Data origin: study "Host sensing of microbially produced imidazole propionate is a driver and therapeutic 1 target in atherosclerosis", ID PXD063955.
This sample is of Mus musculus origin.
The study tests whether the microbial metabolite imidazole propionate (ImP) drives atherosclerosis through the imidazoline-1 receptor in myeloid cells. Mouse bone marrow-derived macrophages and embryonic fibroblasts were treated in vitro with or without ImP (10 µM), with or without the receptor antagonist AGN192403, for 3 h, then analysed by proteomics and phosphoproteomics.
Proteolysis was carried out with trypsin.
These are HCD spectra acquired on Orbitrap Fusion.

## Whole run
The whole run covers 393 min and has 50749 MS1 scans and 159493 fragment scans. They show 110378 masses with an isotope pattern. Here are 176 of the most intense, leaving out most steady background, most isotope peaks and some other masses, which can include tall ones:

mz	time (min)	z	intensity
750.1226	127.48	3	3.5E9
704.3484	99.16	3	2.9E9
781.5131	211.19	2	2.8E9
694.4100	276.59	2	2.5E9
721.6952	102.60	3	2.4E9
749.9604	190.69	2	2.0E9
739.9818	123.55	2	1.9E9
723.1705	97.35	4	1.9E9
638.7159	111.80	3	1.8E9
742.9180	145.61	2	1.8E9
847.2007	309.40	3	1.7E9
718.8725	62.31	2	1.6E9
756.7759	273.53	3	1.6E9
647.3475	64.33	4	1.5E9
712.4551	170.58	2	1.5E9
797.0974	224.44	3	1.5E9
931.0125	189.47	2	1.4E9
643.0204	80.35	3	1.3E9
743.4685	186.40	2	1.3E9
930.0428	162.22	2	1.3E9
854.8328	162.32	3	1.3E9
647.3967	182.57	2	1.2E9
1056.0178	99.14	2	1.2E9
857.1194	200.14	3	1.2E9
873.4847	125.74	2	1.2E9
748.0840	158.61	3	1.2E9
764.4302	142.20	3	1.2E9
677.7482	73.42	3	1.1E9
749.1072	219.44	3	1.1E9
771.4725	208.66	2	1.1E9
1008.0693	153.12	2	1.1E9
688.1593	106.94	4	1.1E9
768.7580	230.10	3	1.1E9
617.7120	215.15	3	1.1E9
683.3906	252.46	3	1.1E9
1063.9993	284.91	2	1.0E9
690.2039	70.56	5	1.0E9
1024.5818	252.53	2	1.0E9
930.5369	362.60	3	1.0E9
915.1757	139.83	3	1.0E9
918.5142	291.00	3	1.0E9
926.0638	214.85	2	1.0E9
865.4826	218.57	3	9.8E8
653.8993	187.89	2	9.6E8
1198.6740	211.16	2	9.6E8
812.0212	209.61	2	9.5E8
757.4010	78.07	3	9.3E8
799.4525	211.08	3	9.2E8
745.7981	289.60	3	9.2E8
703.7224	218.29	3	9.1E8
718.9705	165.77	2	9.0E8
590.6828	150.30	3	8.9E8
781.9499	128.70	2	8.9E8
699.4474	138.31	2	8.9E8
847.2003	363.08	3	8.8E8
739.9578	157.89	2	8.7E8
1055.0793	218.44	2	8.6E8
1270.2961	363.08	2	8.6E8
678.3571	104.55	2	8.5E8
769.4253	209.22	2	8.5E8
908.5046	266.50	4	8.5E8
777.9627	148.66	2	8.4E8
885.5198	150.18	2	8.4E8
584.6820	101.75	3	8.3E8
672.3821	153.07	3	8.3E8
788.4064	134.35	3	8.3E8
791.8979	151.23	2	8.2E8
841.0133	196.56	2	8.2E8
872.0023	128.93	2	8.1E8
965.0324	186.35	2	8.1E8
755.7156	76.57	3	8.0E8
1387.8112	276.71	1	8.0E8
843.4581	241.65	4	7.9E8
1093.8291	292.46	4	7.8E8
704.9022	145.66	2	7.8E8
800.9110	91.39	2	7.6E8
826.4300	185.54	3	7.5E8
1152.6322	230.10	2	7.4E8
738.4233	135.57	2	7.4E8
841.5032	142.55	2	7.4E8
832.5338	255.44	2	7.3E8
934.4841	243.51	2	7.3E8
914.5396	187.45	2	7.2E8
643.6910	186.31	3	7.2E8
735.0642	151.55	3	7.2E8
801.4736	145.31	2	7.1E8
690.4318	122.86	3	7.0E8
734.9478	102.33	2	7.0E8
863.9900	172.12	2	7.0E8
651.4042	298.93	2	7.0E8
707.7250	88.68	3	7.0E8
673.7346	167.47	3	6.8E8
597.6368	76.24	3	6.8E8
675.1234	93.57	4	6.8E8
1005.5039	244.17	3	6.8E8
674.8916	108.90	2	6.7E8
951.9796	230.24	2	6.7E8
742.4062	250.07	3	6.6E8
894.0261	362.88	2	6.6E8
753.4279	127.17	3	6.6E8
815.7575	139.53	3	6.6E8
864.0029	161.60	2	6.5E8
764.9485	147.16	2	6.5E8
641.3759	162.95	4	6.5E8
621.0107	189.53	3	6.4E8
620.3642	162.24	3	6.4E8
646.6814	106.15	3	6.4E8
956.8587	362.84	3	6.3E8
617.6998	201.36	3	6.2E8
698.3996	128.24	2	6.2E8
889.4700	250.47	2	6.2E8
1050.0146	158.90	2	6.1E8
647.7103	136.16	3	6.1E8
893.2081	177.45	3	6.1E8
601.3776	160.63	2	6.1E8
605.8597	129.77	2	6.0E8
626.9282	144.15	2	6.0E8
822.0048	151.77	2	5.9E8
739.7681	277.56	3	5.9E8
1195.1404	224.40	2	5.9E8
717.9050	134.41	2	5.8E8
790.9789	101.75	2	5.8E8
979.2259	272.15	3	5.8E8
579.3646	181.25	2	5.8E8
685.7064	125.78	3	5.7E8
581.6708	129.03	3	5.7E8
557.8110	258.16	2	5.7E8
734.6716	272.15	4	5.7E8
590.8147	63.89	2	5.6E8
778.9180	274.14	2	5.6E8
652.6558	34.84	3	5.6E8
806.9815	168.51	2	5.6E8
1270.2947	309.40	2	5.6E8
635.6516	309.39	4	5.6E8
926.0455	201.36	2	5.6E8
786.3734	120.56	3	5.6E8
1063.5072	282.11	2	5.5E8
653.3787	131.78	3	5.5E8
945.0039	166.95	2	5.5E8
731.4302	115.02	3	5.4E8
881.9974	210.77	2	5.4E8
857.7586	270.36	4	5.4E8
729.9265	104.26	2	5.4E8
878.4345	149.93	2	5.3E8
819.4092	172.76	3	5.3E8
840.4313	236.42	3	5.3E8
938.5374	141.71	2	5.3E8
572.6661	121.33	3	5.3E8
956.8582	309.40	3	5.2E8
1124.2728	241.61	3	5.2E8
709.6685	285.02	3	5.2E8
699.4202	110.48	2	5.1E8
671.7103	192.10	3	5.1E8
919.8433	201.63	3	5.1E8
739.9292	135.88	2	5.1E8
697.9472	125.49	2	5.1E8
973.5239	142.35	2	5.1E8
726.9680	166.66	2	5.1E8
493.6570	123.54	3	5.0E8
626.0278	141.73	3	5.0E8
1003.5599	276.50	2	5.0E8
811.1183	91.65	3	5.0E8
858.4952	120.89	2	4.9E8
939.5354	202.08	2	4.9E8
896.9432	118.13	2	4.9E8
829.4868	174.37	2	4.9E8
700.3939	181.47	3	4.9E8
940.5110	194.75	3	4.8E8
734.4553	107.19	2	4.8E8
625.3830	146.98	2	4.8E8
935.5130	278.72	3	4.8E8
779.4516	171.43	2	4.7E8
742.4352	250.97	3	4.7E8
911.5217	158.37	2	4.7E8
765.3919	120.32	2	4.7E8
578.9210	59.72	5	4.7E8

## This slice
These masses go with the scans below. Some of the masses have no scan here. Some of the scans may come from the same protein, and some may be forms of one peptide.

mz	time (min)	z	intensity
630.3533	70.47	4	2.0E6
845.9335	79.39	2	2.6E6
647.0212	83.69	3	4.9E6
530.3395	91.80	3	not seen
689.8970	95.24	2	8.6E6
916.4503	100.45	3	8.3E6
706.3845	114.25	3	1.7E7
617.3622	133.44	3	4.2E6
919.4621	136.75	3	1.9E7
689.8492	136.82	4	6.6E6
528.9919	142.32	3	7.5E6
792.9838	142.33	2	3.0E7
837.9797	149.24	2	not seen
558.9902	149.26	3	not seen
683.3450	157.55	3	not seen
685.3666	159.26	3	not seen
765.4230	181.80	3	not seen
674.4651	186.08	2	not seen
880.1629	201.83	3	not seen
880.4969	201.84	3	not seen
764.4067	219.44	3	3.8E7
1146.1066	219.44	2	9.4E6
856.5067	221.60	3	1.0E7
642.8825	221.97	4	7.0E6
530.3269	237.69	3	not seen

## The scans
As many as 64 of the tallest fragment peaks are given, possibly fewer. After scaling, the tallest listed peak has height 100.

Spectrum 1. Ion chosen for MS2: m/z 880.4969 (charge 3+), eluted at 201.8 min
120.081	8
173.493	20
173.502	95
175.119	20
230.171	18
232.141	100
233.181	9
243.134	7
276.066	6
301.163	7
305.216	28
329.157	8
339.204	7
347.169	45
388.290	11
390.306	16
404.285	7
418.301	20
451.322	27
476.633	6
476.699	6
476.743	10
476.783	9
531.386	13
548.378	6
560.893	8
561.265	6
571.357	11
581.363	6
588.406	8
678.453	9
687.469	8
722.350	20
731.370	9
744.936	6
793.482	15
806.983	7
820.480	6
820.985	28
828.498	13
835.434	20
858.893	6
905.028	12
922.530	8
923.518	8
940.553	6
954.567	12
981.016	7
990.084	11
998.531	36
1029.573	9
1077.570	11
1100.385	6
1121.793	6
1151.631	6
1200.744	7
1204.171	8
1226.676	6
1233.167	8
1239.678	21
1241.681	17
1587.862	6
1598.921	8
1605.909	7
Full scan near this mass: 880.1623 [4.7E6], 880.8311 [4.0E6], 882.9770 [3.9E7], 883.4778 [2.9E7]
Assignments: 120.08: imm(F), 175.12: y1, 232.14: y2, 305.22: intact tag, 329.16: y3-H2O, 339.20: int(PAVA), 347.17: y3, 390.31: a1, 418.30: b1, 531.39: b2, 561.27: y5, 678.45: b3, 731.37: y7, 793.48: b4, 820.99: b9^2, 905.03: b11^2, 922.53: b5, 923.52: y15^2, 954.57: b12^2, 981.02: y16^2, 990.08: b13^2, 998.53: y10, 1151.63: b7, 1204.17: b17^2
Rank 1: (+304.21)-LLFDETQGK(+304.21)PAVAVVDN(+0.98)GR picked at isotope +1
Confidence in the match: 0.90
From: Structural maintenance of chromosomes flexible hinge domain-containing protein 1 (Smchd1, Q6P5D8)

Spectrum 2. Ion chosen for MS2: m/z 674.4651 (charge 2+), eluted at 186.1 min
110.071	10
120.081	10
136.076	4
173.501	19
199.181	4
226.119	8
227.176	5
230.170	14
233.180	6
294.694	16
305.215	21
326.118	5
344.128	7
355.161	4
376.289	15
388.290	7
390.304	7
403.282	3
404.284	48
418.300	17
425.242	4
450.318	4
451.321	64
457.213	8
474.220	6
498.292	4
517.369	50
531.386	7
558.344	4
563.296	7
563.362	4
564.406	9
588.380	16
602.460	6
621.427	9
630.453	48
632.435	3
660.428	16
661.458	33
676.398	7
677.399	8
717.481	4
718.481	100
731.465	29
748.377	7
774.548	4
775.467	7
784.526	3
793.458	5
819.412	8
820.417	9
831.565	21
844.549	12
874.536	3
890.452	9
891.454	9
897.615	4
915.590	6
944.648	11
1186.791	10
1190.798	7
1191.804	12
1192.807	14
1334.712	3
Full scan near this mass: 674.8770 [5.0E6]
Assignments: 199.18: int(IL-CO), 227.18: int(IL), 305.22: intact tag, 376.29: a1, 404.28: b1, 451.32: y1, 517.37: b2, 564.41: y2, 602.46: a3, 621.43: y3, 630.45: b3, 718.48: y4, 784.53: b5, 831.57: y5, 897.62: b6, 944.65: y6
Rank 1: (+304.21)-VILPGLK(+304.21)
Confidence in the match: 0.99
From: Structural maintenance of chromosomes flexible hinge domain-containing protein 1 (Smchd1, Q6P5D8)

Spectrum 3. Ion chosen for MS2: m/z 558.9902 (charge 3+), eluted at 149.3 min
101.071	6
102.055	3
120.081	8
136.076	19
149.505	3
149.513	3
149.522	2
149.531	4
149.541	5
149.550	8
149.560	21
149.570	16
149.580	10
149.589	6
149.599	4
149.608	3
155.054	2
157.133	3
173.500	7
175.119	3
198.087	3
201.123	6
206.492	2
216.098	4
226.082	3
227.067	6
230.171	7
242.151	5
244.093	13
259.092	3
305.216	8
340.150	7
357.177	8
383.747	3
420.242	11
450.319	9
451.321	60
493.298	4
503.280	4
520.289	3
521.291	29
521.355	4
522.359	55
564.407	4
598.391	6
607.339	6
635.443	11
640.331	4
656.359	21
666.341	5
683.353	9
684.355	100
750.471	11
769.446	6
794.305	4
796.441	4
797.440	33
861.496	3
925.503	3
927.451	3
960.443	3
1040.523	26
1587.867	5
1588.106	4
Assignments: 101.07: imm(Q), 136.08: imm(Y), 216.10: int(QD-CO), 242.15: int(LQ), 244.09: int(QD), 305.22: intact tag, 357.18: int(LQD), 420.24: b1, 451.32: y1, 493.30: a2, 503.28: b2-H2O, 521.29: b2, 522.36: y2, 635.44: y3, 656.36: a3, 666.34: b3-H2O, 684.36: b3, 750.47: y4, 769.45: a4, 797.44: b4, 861.50: y5-NH3, 925.50: b5, 1040.52: b6
Rank 1: (+304.21)-DTYLQDLAK(+304.21)
Confidence in the match: 0.99
From: Surfeit locus protein 6 (Surf6, P70279)

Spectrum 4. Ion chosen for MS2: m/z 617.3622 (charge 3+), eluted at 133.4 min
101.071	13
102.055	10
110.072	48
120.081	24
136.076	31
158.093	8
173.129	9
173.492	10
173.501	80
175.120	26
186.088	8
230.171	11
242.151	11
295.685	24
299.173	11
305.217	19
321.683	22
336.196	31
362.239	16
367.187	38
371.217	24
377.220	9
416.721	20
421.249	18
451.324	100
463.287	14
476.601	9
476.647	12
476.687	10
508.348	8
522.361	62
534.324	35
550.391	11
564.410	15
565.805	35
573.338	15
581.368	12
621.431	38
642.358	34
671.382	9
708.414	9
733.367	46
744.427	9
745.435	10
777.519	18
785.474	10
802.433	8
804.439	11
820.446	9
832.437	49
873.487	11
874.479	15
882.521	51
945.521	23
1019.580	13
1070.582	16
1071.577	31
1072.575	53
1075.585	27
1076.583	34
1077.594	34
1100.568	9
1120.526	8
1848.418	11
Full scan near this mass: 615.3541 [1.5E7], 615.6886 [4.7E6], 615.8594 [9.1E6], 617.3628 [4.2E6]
Assignments: 101.07: imm(Q), 299.17: int(IQG), 305.22: intact tag, 362.24: b1, 451.32: y1, 522.36: y2, 573.34: b3, 621.43: y3, 733.37: b4, 777.52: y5, 804.44: a5, 832.44: b5, 945.52: b6
Rank 1: (+304.21)-GPNC(+57.02)VIQGVVAK(+304.21)
Confidence in the match: 0.90
From: Structural maintenance of chromosomes flexible hinge domain-containing protein 1 (Smchd1, Q6P5D8)

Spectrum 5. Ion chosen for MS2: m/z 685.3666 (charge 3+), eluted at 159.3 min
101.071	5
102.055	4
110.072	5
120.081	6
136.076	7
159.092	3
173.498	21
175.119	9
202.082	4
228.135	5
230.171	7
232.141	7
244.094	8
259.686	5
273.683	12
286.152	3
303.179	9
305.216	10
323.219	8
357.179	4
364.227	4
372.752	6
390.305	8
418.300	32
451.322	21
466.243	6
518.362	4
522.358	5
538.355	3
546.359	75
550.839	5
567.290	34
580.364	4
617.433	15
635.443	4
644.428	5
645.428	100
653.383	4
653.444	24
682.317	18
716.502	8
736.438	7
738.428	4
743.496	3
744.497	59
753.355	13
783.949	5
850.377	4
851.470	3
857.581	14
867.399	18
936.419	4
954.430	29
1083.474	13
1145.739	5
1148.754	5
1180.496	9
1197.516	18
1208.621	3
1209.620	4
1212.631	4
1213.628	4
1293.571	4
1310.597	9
Assignments: 101.07: imm(Q), 102.06: imm(E), 136.08: imm(Y), 175.12: y1, 202.08: int(SN), 228.14: int(QV), 232.14: y2, 244.09: int(NE), 286.15: y3-NH3, 303.18: y3, 305.22: intact tag, 357.18: int(LNE), 390.31: a1, 418.30: b1, 466.24: y4, 518.36: a2, 546.36: b2, 567.29: y5, 617.43: a3, 645.43: b3, 682.32: y6, 716.50: a4, 744.50: b4, 753.36: y7, 850.38: y8-NH3, 857.58: b5, 867.40: y8, 936.42: y9-H2O, 954.43: y9, 1083.47: y10, 1180.50: y11-NH3, 1197.52: y11, 1293.57: y12-NH3, 1310.60: y12
Rank 1: (+304.21)-LQVVLNESNADTYAGR
Confidence in the match: 0.99
From: Structural maintenance of chromosomes flexible hinge domain-containing protein 1 (Smchd1, Q6P5D8)

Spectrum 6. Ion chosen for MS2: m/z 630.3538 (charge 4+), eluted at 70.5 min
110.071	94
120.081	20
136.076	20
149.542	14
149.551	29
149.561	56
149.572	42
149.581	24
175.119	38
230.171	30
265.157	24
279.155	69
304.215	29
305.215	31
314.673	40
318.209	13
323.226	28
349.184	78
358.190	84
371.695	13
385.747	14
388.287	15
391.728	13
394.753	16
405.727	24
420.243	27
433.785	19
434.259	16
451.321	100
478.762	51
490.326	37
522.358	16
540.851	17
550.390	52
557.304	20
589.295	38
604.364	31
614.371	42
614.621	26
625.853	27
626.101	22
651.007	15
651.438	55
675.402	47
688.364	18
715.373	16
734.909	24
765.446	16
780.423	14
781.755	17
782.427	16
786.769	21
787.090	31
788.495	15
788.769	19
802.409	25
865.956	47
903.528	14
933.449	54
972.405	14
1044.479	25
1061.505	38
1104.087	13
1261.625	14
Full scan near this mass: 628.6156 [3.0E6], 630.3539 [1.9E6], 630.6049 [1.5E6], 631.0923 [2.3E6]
Assignments: 110.07: imm(H), 120.08: imm(F), 305.22: intact tag, 385.75: y4-H2O^2, 394.75: y4^2, 433.79: b2^2, 451.32: y1, 490.33: b3^2, 540.85: b4^2, 550.39: y2, 625.85: prec-H2O^4, 626.10: prec-NH3^4, 651.44: y3, 734.91: b7^2, 788.50: y4, 865.96: b9^2, 903.53: y5
Rank 1: (+304.21)-K(+304.21)EITC(+57.02)NNFDHTVK(+304.21)
Confidence in the match: 0.99
From: Structural maintenance of chromosomes flexible hinge domain-containing protein 1 (Smchd1, Q6P5D8)
Likely interfering peptide: (+304.21)-DHASIQMNVAEVDR (3+, m/z 630.32): 175.12: y1, 557.30: b2, 589.30: y5, 688.36: y6, 715.37: b4, 802.41: y7, 933.45: y8, 1061.51: y9, 1261.63: y11

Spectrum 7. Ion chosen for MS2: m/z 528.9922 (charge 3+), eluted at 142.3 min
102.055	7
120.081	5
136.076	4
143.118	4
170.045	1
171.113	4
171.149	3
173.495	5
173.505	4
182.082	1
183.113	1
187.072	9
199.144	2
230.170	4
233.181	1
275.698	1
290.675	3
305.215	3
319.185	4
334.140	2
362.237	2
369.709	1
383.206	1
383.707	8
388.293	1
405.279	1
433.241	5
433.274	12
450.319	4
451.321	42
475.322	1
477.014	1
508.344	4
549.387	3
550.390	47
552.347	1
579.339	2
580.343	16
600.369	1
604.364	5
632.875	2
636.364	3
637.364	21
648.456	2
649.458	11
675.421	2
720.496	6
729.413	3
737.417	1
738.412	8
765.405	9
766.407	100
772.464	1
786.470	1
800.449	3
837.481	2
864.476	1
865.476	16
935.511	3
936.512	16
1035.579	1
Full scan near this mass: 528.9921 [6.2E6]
Assignments: 102.06: imm(E), 120.08: imm(F), 143.12: int(VA-CO), 171.11: int(VA), 171.15: int(VV-CO), 187.07: int(GE), 199.14: int(VV), 275.70: y2^2, 305.22: intact tag, 334.14: int(FGE), 362.24: b1, 405.28: a2, 433.27: b2, 451.32: y1, 550.39: y2, 552.35: a3, 580.34: b3, 637.36: b4, 649.46: y3, 720.50: y4, 738.41: a5, 766.41: b5, 837.48: a6, 865.48: b6, 936.51: b7, 1035.58: b8
Rank 1: (+304.21)-GAFGEVAVVK(+304.21)
Confidence in the match: 0.99
From: Serine/threonine-protein kinase MRCK beta (Cdc42bpb, Q7TT50) (or a close relative)

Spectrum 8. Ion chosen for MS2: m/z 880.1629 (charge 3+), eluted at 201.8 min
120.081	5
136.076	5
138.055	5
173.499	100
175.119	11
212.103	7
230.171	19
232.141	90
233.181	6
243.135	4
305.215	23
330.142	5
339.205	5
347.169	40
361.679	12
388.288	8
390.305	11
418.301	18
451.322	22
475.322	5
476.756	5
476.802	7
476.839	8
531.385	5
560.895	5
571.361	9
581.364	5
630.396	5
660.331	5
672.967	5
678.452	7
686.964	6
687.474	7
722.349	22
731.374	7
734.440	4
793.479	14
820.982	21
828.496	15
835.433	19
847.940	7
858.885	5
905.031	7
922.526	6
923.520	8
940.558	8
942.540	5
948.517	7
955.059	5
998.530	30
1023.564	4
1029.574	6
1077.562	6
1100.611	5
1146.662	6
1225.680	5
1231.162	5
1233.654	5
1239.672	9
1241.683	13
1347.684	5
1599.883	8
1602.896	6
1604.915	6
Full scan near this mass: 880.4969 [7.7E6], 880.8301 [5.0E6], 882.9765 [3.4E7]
Assignments: 120.08: imm(F), 175.12: y1, 232.14: y2, 305.22: intact tag, 330.14: y3-NH3, 339.21: int(PAVA), 347.17: y3, 390.31: a1, 418.30: b1, 531.39: b2, 660.33: y6, 678.45: b3, 731.37: y7, 793.48: b4, 820.98: b9^2, 905.03: b11^2, 922.53: b5, 998.53: y10, 1023.56: b6, 1146.66: b16^2
Rank 1: (+304.21)-LLFDETQGK(+304.21)PAVAVVDN(+0.98)GR
Confidence in the match: 0.99
From: Structural maintenance of chromosomes flexible hinge domain-containing protein 1 (Smchd1, Q6P5D8)

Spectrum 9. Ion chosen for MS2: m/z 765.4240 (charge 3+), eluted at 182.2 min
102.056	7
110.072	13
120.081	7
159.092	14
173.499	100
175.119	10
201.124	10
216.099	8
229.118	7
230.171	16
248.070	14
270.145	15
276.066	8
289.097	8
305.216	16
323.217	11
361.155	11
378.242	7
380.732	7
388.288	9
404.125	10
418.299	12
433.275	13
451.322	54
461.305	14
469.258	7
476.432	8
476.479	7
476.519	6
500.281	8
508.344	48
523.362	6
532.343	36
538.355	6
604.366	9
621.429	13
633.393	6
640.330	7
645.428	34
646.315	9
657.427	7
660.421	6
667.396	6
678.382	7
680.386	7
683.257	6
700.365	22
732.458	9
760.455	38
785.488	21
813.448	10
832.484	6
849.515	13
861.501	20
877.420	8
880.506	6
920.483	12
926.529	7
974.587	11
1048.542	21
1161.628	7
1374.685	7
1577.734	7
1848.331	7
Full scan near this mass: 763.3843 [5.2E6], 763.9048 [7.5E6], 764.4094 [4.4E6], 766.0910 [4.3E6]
Assignments: 102.06: imm(E), 110.07: imm(H), 175.12: y1, 305.22: intact tag, 418.30: b1, 532.34: b3, 633.39: b4, 700.37: y6, 732.46: b5, 813.45: y7, 861.50: b6, 926.53: y8, 974.59: b7
Rank 1: (+304.21)-LGGTVELPC(+57.02)HLLPPTTER
Confidence in the match: 0.99
From: Nectin-2 (Nectin2, P32507)
Likely interfering peptide: (+304.21)-QVIDC(+57.02)QLADVNNLGK(+304.21) (3+, m/z 765.76): 451.32: y1, 508.34: y2, 621.43: y3, 645.43: b3, 760.46: b4, 849.52: y5, 920.48: b5, 1048.54: b6, 1161.63: b7

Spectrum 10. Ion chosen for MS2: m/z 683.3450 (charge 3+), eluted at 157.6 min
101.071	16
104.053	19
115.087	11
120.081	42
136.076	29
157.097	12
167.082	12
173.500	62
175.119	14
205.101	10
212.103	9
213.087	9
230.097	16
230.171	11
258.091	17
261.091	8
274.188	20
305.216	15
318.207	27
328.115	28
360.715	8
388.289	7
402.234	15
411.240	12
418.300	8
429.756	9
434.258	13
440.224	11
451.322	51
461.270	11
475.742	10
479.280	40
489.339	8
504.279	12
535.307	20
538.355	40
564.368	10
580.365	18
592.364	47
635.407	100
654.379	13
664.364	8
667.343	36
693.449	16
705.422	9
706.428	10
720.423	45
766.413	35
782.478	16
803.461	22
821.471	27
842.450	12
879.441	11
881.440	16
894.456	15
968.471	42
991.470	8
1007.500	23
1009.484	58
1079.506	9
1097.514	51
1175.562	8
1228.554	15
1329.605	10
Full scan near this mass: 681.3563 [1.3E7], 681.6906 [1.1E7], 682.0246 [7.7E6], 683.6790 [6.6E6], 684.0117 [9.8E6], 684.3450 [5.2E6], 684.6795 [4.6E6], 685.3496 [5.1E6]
Assignments: 120.08: imm(F), 305.22: intact tag, 318.21: y3^2, 328.12: int(PDD), 434.26: b1, 451.32: y1, 535.31: b2, 538.36: y2, 635.41: y3, 654.38: a3, 664.36: b3-H2O, 782.48: y4, 894.46: b5, 991.47: b6-H2O, 1009.48: b6
Rank 1: (+304.21)-ETFPDDPC(+57.02)FPSK(+304.21)
Confidence in the match: 0.99
From: Structural maintenance of chromosomes flexible hinge domain-containing protein 1 (Smchd1, Q6P5D8)

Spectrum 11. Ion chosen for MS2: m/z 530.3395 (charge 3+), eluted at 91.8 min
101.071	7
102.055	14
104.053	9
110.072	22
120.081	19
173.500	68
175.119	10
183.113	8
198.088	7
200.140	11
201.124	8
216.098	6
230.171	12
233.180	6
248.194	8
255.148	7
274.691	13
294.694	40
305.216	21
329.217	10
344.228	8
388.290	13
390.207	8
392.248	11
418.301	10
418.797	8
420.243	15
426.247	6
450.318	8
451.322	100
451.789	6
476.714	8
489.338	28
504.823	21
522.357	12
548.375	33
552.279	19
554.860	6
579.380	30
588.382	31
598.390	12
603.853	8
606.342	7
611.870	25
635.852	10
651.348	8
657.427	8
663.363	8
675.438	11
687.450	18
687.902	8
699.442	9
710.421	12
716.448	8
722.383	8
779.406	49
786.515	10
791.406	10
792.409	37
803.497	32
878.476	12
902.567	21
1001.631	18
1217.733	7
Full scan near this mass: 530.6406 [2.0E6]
Assignments: 110.07: imm(H), 294.69: y2^2, 305.22: intact tag, 344.23: y3^2, 451.32: y1, 451.79: b6^2, 588.38: y2, 687.45: y3, 786.52: y4, 803.50: b5, 902.57: b6, 1001.63: b7
Rank 1: (+42.01)-TGAK(+304.21)VVVHK(+304.21)
Confidence in the match: 0.45
From: A disintegrin and metallopeptidase domain 34 like (Adam34l, Q7M766), if the peptide is right

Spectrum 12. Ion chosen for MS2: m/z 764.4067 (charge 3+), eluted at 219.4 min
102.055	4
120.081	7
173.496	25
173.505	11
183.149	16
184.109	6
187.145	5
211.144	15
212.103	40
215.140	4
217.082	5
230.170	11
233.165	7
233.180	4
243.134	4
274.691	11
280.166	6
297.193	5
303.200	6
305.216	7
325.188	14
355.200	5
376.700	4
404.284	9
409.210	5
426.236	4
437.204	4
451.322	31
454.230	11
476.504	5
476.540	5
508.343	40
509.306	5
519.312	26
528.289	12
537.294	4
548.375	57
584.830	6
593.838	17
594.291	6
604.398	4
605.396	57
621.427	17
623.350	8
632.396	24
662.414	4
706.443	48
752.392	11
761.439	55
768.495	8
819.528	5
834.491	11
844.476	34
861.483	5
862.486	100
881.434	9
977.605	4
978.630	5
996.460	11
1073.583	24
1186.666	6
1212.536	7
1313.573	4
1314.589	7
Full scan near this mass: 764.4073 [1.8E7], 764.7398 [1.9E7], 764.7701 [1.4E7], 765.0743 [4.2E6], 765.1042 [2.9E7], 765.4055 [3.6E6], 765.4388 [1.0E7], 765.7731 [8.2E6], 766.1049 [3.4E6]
Assignments: 102.06: imm(E), 120.08: imm(F), 305.22: intact tag, 451.32: y1, 508.34: y2, 509.31: b2, 604.40: y3-NH3, 621.43: y3, 623.35: b3, 752.39: b4, 768.50: y4, 881.43: b5, 978.63: y6, 996.46: b6, 1212.54: b8, 1313.57: b9
Rank 1: (+304.21)-GFNEEDTDTPLFIGK(+304.21)
Confidence in the match: 0.99
From: Structural maintenance of chromosomes flexible hinge domain-containing protein 1 (Smchd1, Q6P5D8)
Likely interfering peptide: (+304.21)-VDIETPNLEGTLTGPK(+304.21) (3+, m/z 764.77): 519.31: b2, 548.38: y2, 605.40: y3, 632.40: b3, 706.44: y4, 761.44: b4, 819.53: y5, 862.49: b5, 1073.58: b7, 1186.67: b8

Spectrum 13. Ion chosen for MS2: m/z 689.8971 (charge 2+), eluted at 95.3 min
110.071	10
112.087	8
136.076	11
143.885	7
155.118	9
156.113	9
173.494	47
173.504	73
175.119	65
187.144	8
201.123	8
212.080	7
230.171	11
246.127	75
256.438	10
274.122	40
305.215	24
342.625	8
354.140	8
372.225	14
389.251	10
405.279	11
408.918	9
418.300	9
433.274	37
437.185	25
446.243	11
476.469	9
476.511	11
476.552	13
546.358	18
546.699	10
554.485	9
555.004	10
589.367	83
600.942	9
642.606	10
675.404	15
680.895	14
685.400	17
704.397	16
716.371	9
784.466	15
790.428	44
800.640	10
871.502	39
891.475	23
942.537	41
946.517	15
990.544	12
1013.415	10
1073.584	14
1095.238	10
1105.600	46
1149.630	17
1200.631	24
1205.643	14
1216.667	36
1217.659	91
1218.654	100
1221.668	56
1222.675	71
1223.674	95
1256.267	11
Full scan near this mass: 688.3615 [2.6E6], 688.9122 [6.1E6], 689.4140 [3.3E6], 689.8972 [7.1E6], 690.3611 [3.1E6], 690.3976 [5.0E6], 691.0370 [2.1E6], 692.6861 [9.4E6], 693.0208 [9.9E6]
Assignments: 112.09: imm(R-NH3), 175.12: y1, 305.22: intact tag, 372.23: y3-NH3, 389.25: y3, 405.28: a1, 433.27: b1, 546.36: b2, 589.37: y5, 675.40: b3, 680.90: prec-H2O^2, 704.40: y6, 790.43: b4, 891.48: b5, 946.52: y8, 990.54: b6, 1073.58: b7-H2O
Rank 1: (+304.21)-QLEDTVTLR
Confidence in the match: 0.99
From: Serine/threonine-protein kinase MRCK beta (Cdc42bpb, Q7TT50)

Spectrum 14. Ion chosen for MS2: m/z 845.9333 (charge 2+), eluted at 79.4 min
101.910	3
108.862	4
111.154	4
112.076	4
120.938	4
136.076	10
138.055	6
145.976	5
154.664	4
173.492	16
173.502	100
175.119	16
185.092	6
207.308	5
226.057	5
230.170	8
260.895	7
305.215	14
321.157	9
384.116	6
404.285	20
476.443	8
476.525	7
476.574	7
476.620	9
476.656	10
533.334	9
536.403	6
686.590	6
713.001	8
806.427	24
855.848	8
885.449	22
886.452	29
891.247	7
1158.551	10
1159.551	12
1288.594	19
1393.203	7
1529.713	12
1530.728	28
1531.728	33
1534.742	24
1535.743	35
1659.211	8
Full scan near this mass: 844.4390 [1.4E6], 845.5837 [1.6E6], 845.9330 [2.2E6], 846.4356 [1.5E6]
Assignments: 136.08: imm(Y), 175.12: y1, 305.22: intact tag, 321.16: y2-NH3, 404.29: b1, 533.33: b2, 806.43: b5, 885.45: y7, 1158.55: y10, 1159.55: y10 iso1
Rank 1: (+304.21)-VEGSEPSVTYYR
Confidence in the match: 0.90
From: Cytochrome b5 type B (Cyb5b, Q9CQX2)

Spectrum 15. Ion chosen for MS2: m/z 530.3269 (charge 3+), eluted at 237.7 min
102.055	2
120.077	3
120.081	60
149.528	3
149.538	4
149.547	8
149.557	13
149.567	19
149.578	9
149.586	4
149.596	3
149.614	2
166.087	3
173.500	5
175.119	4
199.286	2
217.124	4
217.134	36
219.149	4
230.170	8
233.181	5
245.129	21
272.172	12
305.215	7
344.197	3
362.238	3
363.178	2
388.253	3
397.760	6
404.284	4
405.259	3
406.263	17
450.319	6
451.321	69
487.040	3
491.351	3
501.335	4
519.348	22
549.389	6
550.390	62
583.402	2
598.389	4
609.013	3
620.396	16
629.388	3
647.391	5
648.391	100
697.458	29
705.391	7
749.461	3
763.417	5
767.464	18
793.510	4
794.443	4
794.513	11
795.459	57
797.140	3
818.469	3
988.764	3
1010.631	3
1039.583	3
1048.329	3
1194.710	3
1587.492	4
Assignments: 102.06: imm(E), 120.08: imm(F), 217.13: int(FP-CO), 245.13: int(FP), 305.22: intact tag, 344.20: int(PFV), 397.76: y4^2, 406.26: b1, 451.32: y1, 491.35: a2, 501.34: b2-H2O, 519.35: b2, 550.39: y2, 620.40: a3, 648.39: b3, 697.46: y3, 767.46: a4, 794.51: y4, 795.46: b4, 1039.58: b6
Rank 1: (+304.21)-TLEFPFVK(+304.21)
Confidence in the match: 0.99
From: Structural maintenance of chromosomes flexible hinge domain-containing protein 1 (Smchd1, Q6P5D8)

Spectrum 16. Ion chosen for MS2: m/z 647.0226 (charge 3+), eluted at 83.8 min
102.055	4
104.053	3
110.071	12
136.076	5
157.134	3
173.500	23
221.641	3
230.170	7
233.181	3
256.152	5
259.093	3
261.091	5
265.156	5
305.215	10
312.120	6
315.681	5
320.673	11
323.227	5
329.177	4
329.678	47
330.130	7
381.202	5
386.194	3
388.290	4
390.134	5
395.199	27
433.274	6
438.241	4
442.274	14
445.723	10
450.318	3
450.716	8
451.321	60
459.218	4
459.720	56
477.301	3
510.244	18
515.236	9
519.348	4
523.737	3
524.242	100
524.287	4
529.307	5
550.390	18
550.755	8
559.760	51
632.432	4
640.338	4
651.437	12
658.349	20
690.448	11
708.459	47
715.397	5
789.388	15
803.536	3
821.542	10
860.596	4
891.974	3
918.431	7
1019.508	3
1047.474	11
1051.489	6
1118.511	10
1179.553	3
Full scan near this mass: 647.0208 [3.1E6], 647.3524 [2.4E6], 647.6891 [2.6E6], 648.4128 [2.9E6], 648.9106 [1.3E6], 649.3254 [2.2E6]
Assignments: 102.06: imm(E), 104.05: imm(M), 110.07: imm(H), 221.64: b1^2, 256.15: b2-H2O^2, 259.09: int(EE), 261.09: int(EM), 265.16: b2^2, 305.22: intact tag, 312.12: int(EEA-H2O), 320.67: b3-H2O^2, 329.68: b3^2, 330.13: int(EEA), 386.19: b4-H2O^2, 390.13: int(EME), 395.20: b4^2, 442.27: b1, 450.72: b5-H2O^2, 451.32: y1, 459.72: b5^2, 515.24: b6-H2O^2, 524.24: b6^2, 529.31: b2, 550.39: y2, 550.76: b7-H2O^2, 559.76: b7^2, 640.34: b3-H2O, 651.44: y3, 658.35: b3, 690.45: y4-H2O, 708.46: y4, 789.39: b4, 803.54: y5-H2O, 821.54: y5, 918.43: b5, 1047.47: b6, 1118.51: b7
Rank 1: (+304.21)-HSEMEEAIGTVK(+304.21)
Confidence in the match: 0.99
From: Serine/threonine-protein kinase MRCK beta (Cdc42bpb, Q7TT50)

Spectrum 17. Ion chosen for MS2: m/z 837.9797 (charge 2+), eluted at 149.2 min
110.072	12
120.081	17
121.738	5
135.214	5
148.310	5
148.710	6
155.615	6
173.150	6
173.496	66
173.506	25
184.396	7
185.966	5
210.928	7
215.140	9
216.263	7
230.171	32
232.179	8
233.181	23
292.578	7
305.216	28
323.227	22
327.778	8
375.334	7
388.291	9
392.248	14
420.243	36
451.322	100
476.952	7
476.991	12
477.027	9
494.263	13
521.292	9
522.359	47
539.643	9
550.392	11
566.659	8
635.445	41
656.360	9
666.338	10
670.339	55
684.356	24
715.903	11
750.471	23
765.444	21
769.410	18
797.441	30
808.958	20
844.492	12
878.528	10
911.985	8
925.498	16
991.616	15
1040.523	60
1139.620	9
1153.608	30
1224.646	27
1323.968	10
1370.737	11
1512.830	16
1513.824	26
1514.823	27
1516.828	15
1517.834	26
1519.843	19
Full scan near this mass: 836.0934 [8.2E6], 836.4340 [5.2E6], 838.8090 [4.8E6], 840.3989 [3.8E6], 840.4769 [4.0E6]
Same neutral mass as scan 3, in a different charge state and at about the same time. The peaks in common include that scan's b3, b4, b5, b6, y1, y2, y3 and y4.
Assignments: 305.22: intact tag, 392.25: a1, 420.24: b1, 451.32: y1, 521.29: b2, 522.36: y2, 635.45: y3, 656.36: a3, 684.36: b3, 750.47: y4, 797.44: b4, 878.53: y5, 925.50: b5, 991.62: y6, 1040.52: b6, 1153.61: b7, 1224.65: b8
Rank 1: (+304.21)-DTYLQDLAK(+304.21)
Confidence in the match: 0.99
From: Surfeit locus protein 6 (Surf6, P70279)

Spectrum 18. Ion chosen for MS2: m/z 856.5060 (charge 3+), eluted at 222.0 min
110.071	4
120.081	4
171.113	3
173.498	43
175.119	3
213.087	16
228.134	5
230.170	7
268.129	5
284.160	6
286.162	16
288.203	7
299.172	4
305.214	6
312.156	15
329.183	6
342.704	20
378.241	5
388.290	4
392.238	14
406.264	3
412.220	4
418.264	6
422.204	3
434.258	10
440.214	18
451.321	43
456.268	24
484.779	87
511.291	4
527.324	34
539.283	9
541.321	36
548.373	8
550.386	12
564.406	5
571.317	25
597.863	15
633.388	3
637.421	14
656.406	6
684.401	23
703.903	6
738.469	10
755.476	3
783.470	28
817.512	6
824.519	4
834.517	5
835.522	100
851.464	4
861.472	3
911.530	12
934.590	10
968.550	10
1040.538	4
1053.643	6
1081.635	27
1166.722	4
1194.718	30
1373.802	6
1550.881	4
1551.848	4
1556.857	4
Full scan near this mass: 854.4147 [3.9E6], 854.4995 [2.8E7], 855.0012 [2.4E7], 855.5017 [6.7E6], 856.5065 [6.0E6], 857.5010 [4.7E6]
Assignments: 110.07: imm(H), 171.11: int(GL), 213.09: int(PD), 228.13: int(VQ), 286.16: b2^2, 299.17: int(QGL), 305.21: intact tag, 312.16: int(PDV), 342.70: b3^2, 392.24: b4^2, 406.26: a1, 418.26: y5^2, 434.26: b1, 440.21: int(PDVQ), 451.32: y1, 456.27: b5^2, 484.78: b6^2, 539.28: int(PDVQV), 541.32: b7^2, 550.39: y2, 571.32: b2, 597.86: b8^2, 637.42: y3, 656.41: a3, 684.40: b3, 703.90: b10^2, 738.47: y4, 755.48: a4, 783.47: b4, 817.51: y5-H2O, 835.52: y5, 911.53: b5, 934.59: y6, 968.55: b6, 1053.64: a7, 1081.64: b7, 1166.72: a8, 1194.72: b8, 1373.80: y10
Rank 1: (+304.21)-EHLVQGLLPDVQVPTSVK(+304.21)
Confidence in the match: 0.99
From: Structural maintenance of chromosomes flexible hinge domain-containing protein 1 (Smchd1, Q6P5D8)

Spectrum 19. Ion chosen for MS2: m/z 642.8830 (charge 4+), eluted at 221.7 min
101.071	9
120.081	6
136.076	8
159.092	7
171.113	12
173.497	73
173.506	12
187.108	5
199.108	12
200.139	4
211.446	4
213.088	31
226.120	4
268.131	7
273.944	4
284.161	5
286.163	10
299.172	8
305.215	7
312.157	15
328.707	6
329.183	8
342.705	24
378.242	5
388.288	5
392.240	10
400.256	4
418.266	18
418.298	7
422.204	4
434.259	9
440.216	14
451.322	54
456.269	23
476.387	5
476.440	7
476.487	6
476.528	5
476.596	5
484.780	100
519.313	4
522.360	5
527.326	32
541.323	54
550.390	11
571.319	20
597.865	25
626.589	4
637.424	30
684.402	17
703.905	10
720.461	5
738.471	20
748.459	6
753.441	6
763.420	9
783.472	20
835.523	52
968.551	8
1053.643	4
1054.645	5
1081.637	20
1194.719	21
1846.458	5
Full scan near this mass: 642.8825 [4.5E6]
Assignments: 101.07: imm(Q), 171.11: int(GL), 187.11: int(SV), 199.11: int(PT), 213.09: int(PD), 286.16: b2^2, 299.17: int(QGL), 305.22: intact tag, 312.16: int(PDV), 342.71: b3^2, 392.24: b4^2, 418.27: y5^2, 434.26: b1, 440.22: int(PDVQ), 451.32: y1, 456.27: b5^2, 484.78: b6^2, 541.32: b7^2, 550.39: y2, 571.32: b2, 597.87: b8^2, 637.42: y3, 684.40: b3, 703.91: b10^2, 720.46: y4-H2O, 738.47: y4, 753.44: b11^2, 783.47: b4, 835.52: y5, 968.55: b6, 1053.64: a7, 1054.65: a7 iso1, 1081.64: b7, 1194.72: b8
Rank 1: (+304.21)-EHLVQGLLPDVQVPTSVK(+304.21) picked at isotope +1
Confidence in the match: 0.99
From: Structural maintenance of chromosomes flexible hinge domain-containing protein 1 (Smchd1, Q6P5D8)

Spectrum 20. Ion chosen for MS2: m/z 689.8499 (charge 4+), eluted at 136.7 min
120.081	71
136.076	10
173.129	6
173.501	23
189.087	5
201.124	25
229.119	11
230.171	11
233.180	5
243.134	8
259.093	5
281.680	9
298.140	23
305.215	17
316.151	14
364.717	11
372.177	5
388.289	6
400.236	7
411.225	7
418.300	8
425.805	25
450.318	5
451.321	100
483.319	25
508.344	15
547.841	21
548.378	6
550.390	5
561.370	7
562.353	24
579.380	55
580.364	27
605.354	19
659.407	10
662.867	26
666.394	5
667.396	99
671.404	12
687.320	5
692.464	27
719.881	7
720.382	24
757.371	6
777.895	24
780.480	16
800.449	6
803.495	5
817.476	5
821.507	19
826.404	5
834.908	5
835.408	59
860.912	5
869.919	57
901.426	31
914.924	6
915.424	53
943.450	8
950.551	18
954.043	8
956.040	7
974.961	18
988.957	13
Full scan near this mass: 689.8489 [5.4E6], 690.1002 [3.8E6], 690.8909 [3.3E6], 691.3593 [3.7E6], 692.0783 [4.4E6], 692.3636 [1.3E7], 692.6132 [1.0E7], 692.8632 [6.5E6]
Assignments: 120.08: imm(F), 173.13: int(IS-CO), 201.12: int(IS), 281.68: y2-H2O^2, 305.22: intact tag, 418.30: b1, 425.81: b2^2, 451.32: y1, 483.32: b3^2, 547.84: b4^2, 562.35: y2-H2O, 580.36: y2, 605.35: b5^2, 662.87: b6^2, 667.40: y3, 720.38: b7^2, 777.90: b8^2, 780.48: y4, 826.40: b9-H2O^2, 835.41: b9^2, 915.42: b10^2, 988.96: b11^2
Rank 1: (+304.21)-LK(+304.21)DEDDDDDC(+57.02)FISEK(+304.21)
Confidence in the match: 0.99
From: Structural maintenance of chromosomes flexible hinge domain-containing protein 1 (Smchd1, Q6P5D8)

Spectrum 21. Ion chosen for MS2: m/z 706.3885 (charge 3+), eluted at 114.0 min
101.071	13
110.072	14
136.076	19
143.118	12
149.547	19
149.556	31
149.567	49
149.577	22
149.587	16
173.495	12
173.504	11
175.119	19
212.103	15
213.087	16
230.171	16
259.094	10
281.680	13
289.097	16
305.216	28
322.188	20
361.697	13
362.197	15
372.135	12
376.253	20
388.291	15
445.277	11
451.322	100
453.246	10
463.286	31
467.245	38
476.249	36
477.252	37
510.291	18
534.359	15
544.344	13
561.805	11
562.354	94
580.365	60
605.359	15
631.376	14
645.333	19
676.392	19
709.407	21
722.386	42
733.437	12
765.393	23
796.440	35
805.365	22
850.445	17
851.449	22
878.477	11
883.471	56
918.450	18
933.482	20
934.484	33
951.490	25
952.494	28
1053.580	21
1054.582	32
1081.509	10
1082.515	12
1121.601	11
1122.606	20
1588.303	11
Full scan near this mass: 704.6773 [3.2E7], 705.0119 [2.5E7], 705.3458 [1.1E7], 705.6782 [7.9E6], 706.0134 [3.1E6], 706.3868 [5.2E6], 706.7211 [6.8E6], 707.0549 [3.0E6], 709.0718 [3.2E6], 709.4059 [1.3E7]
Assignments: 101.07: imm(Q), 259.09: int(EE), 281.68: y2-H2O^2, 289.10: int(C(+57.02)Q), 305.22: intact tag, 376.25: b1, 445.28: b2-H2O, 451.32: y1, 463.29: b2, 534.36: a3, 544.34: b3-H2O, 562.35: b3, 580.37: y2, 709.41: y3, 722.39: b4, 796.44: y4, 850.45: b5, 883.47: y5, 933.48: b6-H2O, 951.49: b6, 952.49: b6 iso1, 1053.58: y7, 1121.60: b8
Rank 1: (+304.21)-ASVC(+57.02)QTIGISSEEK(+304.21)
Confidence in the match: 0.99
From: Structural maintenance of chromosomes flexible hinge domain-containing protein 1 (Smchd1, Q6P5D8)

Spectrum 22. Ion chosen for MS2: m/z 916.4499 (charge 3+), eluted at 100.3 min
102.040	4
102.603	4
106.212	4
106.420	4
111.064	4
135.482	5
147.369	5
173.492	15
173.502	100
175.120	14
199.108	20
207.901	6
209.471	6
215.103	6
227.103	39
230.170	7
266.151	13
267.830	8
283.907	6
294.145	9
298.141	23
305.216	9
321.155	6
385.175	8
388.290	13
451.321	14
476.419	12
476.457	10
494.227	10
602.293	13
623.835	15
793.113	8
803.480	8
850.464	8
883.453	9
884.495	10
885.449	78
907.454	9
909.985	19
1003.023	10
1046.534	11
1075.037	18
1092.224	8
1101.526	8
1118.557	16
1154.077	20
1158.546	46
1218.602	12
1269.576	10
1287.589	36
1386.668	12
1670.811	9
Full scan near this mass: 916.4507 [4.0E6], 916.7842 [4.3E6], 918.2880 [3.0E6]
Relative to scan 14, the neutral mass is about 1056.48 Da heavier. Shared peaks include that scan's y1, y7 and y10.
Assignments: 175.12: y1, 199.11: int(TP), 215.10: b2, 227.10: int(PE), 294.15: b3-H2O, 298.14: int(PEA), 305.22: intact tag, 321.16: y2-NH3, 385.18: int(PEAS), 494.23: b5-H2O, 602.29: y4, 885.45: y7, 909.99: y13^2, 1003.02: y15^2, 1046.53: y16^2, 1075.04: y17^2, 1101.53: y9, 1118.56: y18^2, 1154.08: y19^2, 1158.55: y10, 1218.60: y20^2, 1269.58: y11-H2O, 1287.59: y11, 1386.67: y12
Rank 1: (+42.01)-ATPEASGSGEK(+304.21)VEGSEPSVTYYR
Confidence in the match: 0.99
From: Cytochrome b5 type B (Cyb5b, Q9CQX2)

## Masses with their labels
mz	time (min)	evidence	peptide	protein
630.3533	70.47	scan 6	(+304.21)-K(+304.21)EITC(+57.02)NNFDHTVK(+304.21)	Smchd1
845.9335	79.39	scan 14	(+304.21)-VEGSEPSVTYYR	Cyb5b
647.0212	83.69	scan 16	(+304.21)-HSEMEEAIGTVK(+304.21)	Cdc42bpb
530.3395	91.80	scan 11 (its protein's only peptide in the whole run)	(+42.01)-TGAK(+304.21)VVVHK(+304.21) (only a guess)	Adam34l, if the peptide is right (rests on one peptide)
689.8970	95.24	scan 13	(+304.21)-QLEDTVTLR	Cdc42bpb
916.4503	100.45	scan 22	(+42.01)-ATPEASGSGEK(+304.21)VEGSEPSVTYYR	Cyb5b
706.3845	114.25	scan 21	(+304.21)-ASVC(+57.02)QTIGISSEEK(+304.21)	Smchd1
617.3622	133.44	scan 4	(+304.21)-GPNC(+57.02)VIQGVVAK(+304.21)	Smchd1
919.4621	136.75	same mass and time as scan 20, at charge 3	(+304.21)-LK(+304.21)DEDDDDDC(+57.02)FISEK(+304.21)	Smchd1
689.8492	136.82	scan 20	(+304.21)-LK(+304.21)DEDDDDDC(+57.02)FISEK(+304.21)	Smchd1
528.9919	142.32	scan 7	(+304.21)-GAFGEVAVVK(+304.21)	Cdc42bpb (or a close relative)
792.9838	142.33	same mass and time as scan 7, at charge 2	(+304.21)-GAFGEVAVVK(+304.21)	Cdc42bpb (or a close relative)
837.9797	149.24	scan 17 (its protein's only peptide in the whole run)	(+304.21)-DTYLQDLAK(+304.21)	Surf6 (rests on one peptide)
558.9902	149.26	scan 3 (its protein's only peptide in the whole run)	(+304.21)-DTYLQDLAK(+304.21)	Surf6 (rests on one peptide)
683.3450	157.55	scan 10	(+304.21)-ETFPDDPC(+57.02)FPSK(+304.21)	Smchd1
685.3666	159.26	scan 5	(+304.21)-LQVVLNESNADTYAGR	Smchd1
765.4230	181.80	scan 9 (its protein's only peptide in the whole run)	(+304.21)-LGGTVELPC(+57.02)HLLPPTTER	Nectin2 (rests on one peptide)
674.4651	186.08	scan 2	(+304.21)-VILPGLK(+304.21)	Smchd1
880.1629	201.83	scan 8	(+304.21)-LLFDETQGK(+304.21)PAVAVVDN(+0.98)GR	Smchd1
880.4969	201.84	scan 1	(+304.21)-LLFDETQGK(+304.21)PAVAVVDN(+0.98)GR picked at isotope +1	Smchd1
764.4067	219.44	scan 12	(+304.21)-GFNEEDTDTPLFIGK(+304.21)	Smchd1
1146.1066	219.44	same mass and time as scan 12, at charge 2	(+304.21)-GFNEEDTDTPLFIGK(+304.21)	Smchd1
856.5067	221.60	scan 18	(+304.21)-EHLVQGLLPDVQVPTSVK(+304.21)	Smchd1
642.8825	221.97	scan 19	(+304.21)-EHLVQGLLPDVQVPTSVK(+304.21) picked at isotope +1	Smchd1
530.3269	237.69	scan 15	(+304.21)-TLEFPFVK(+304.21)	Smchd1

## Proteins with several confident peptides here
- Scans 1, 2, 4, 5, 6, 8, 10, 12, 15, 18, 19, 20 and 21: 11 peptides of Structural maintenance of chromosomes flexible hinge domain-containing protein 1 (Smchd1, Q6P5D8). These scans cover residues 58-71, 80-92, 169-187, 437-463, 792-807, 880-891, 906-912, 1103-1120, 1544-1558 and 1561-1568 of its 2007 residues.
- Scans 7, 13 and 16: 3 peptides of Serine/threonine-protein kinase MRCK beta (Cdc42bpb, Q7TT50). These scans cover residues 85-94, 510-518 and 748-759 of its 1713 residues. 1 of the peptides could also come from a close relative.
- Scans 14 and 22: 2 peptides of Cytochrome b5 type B (Cyb5b, Q9CQX2). These scans cover residues 2-24 of its 146 residues.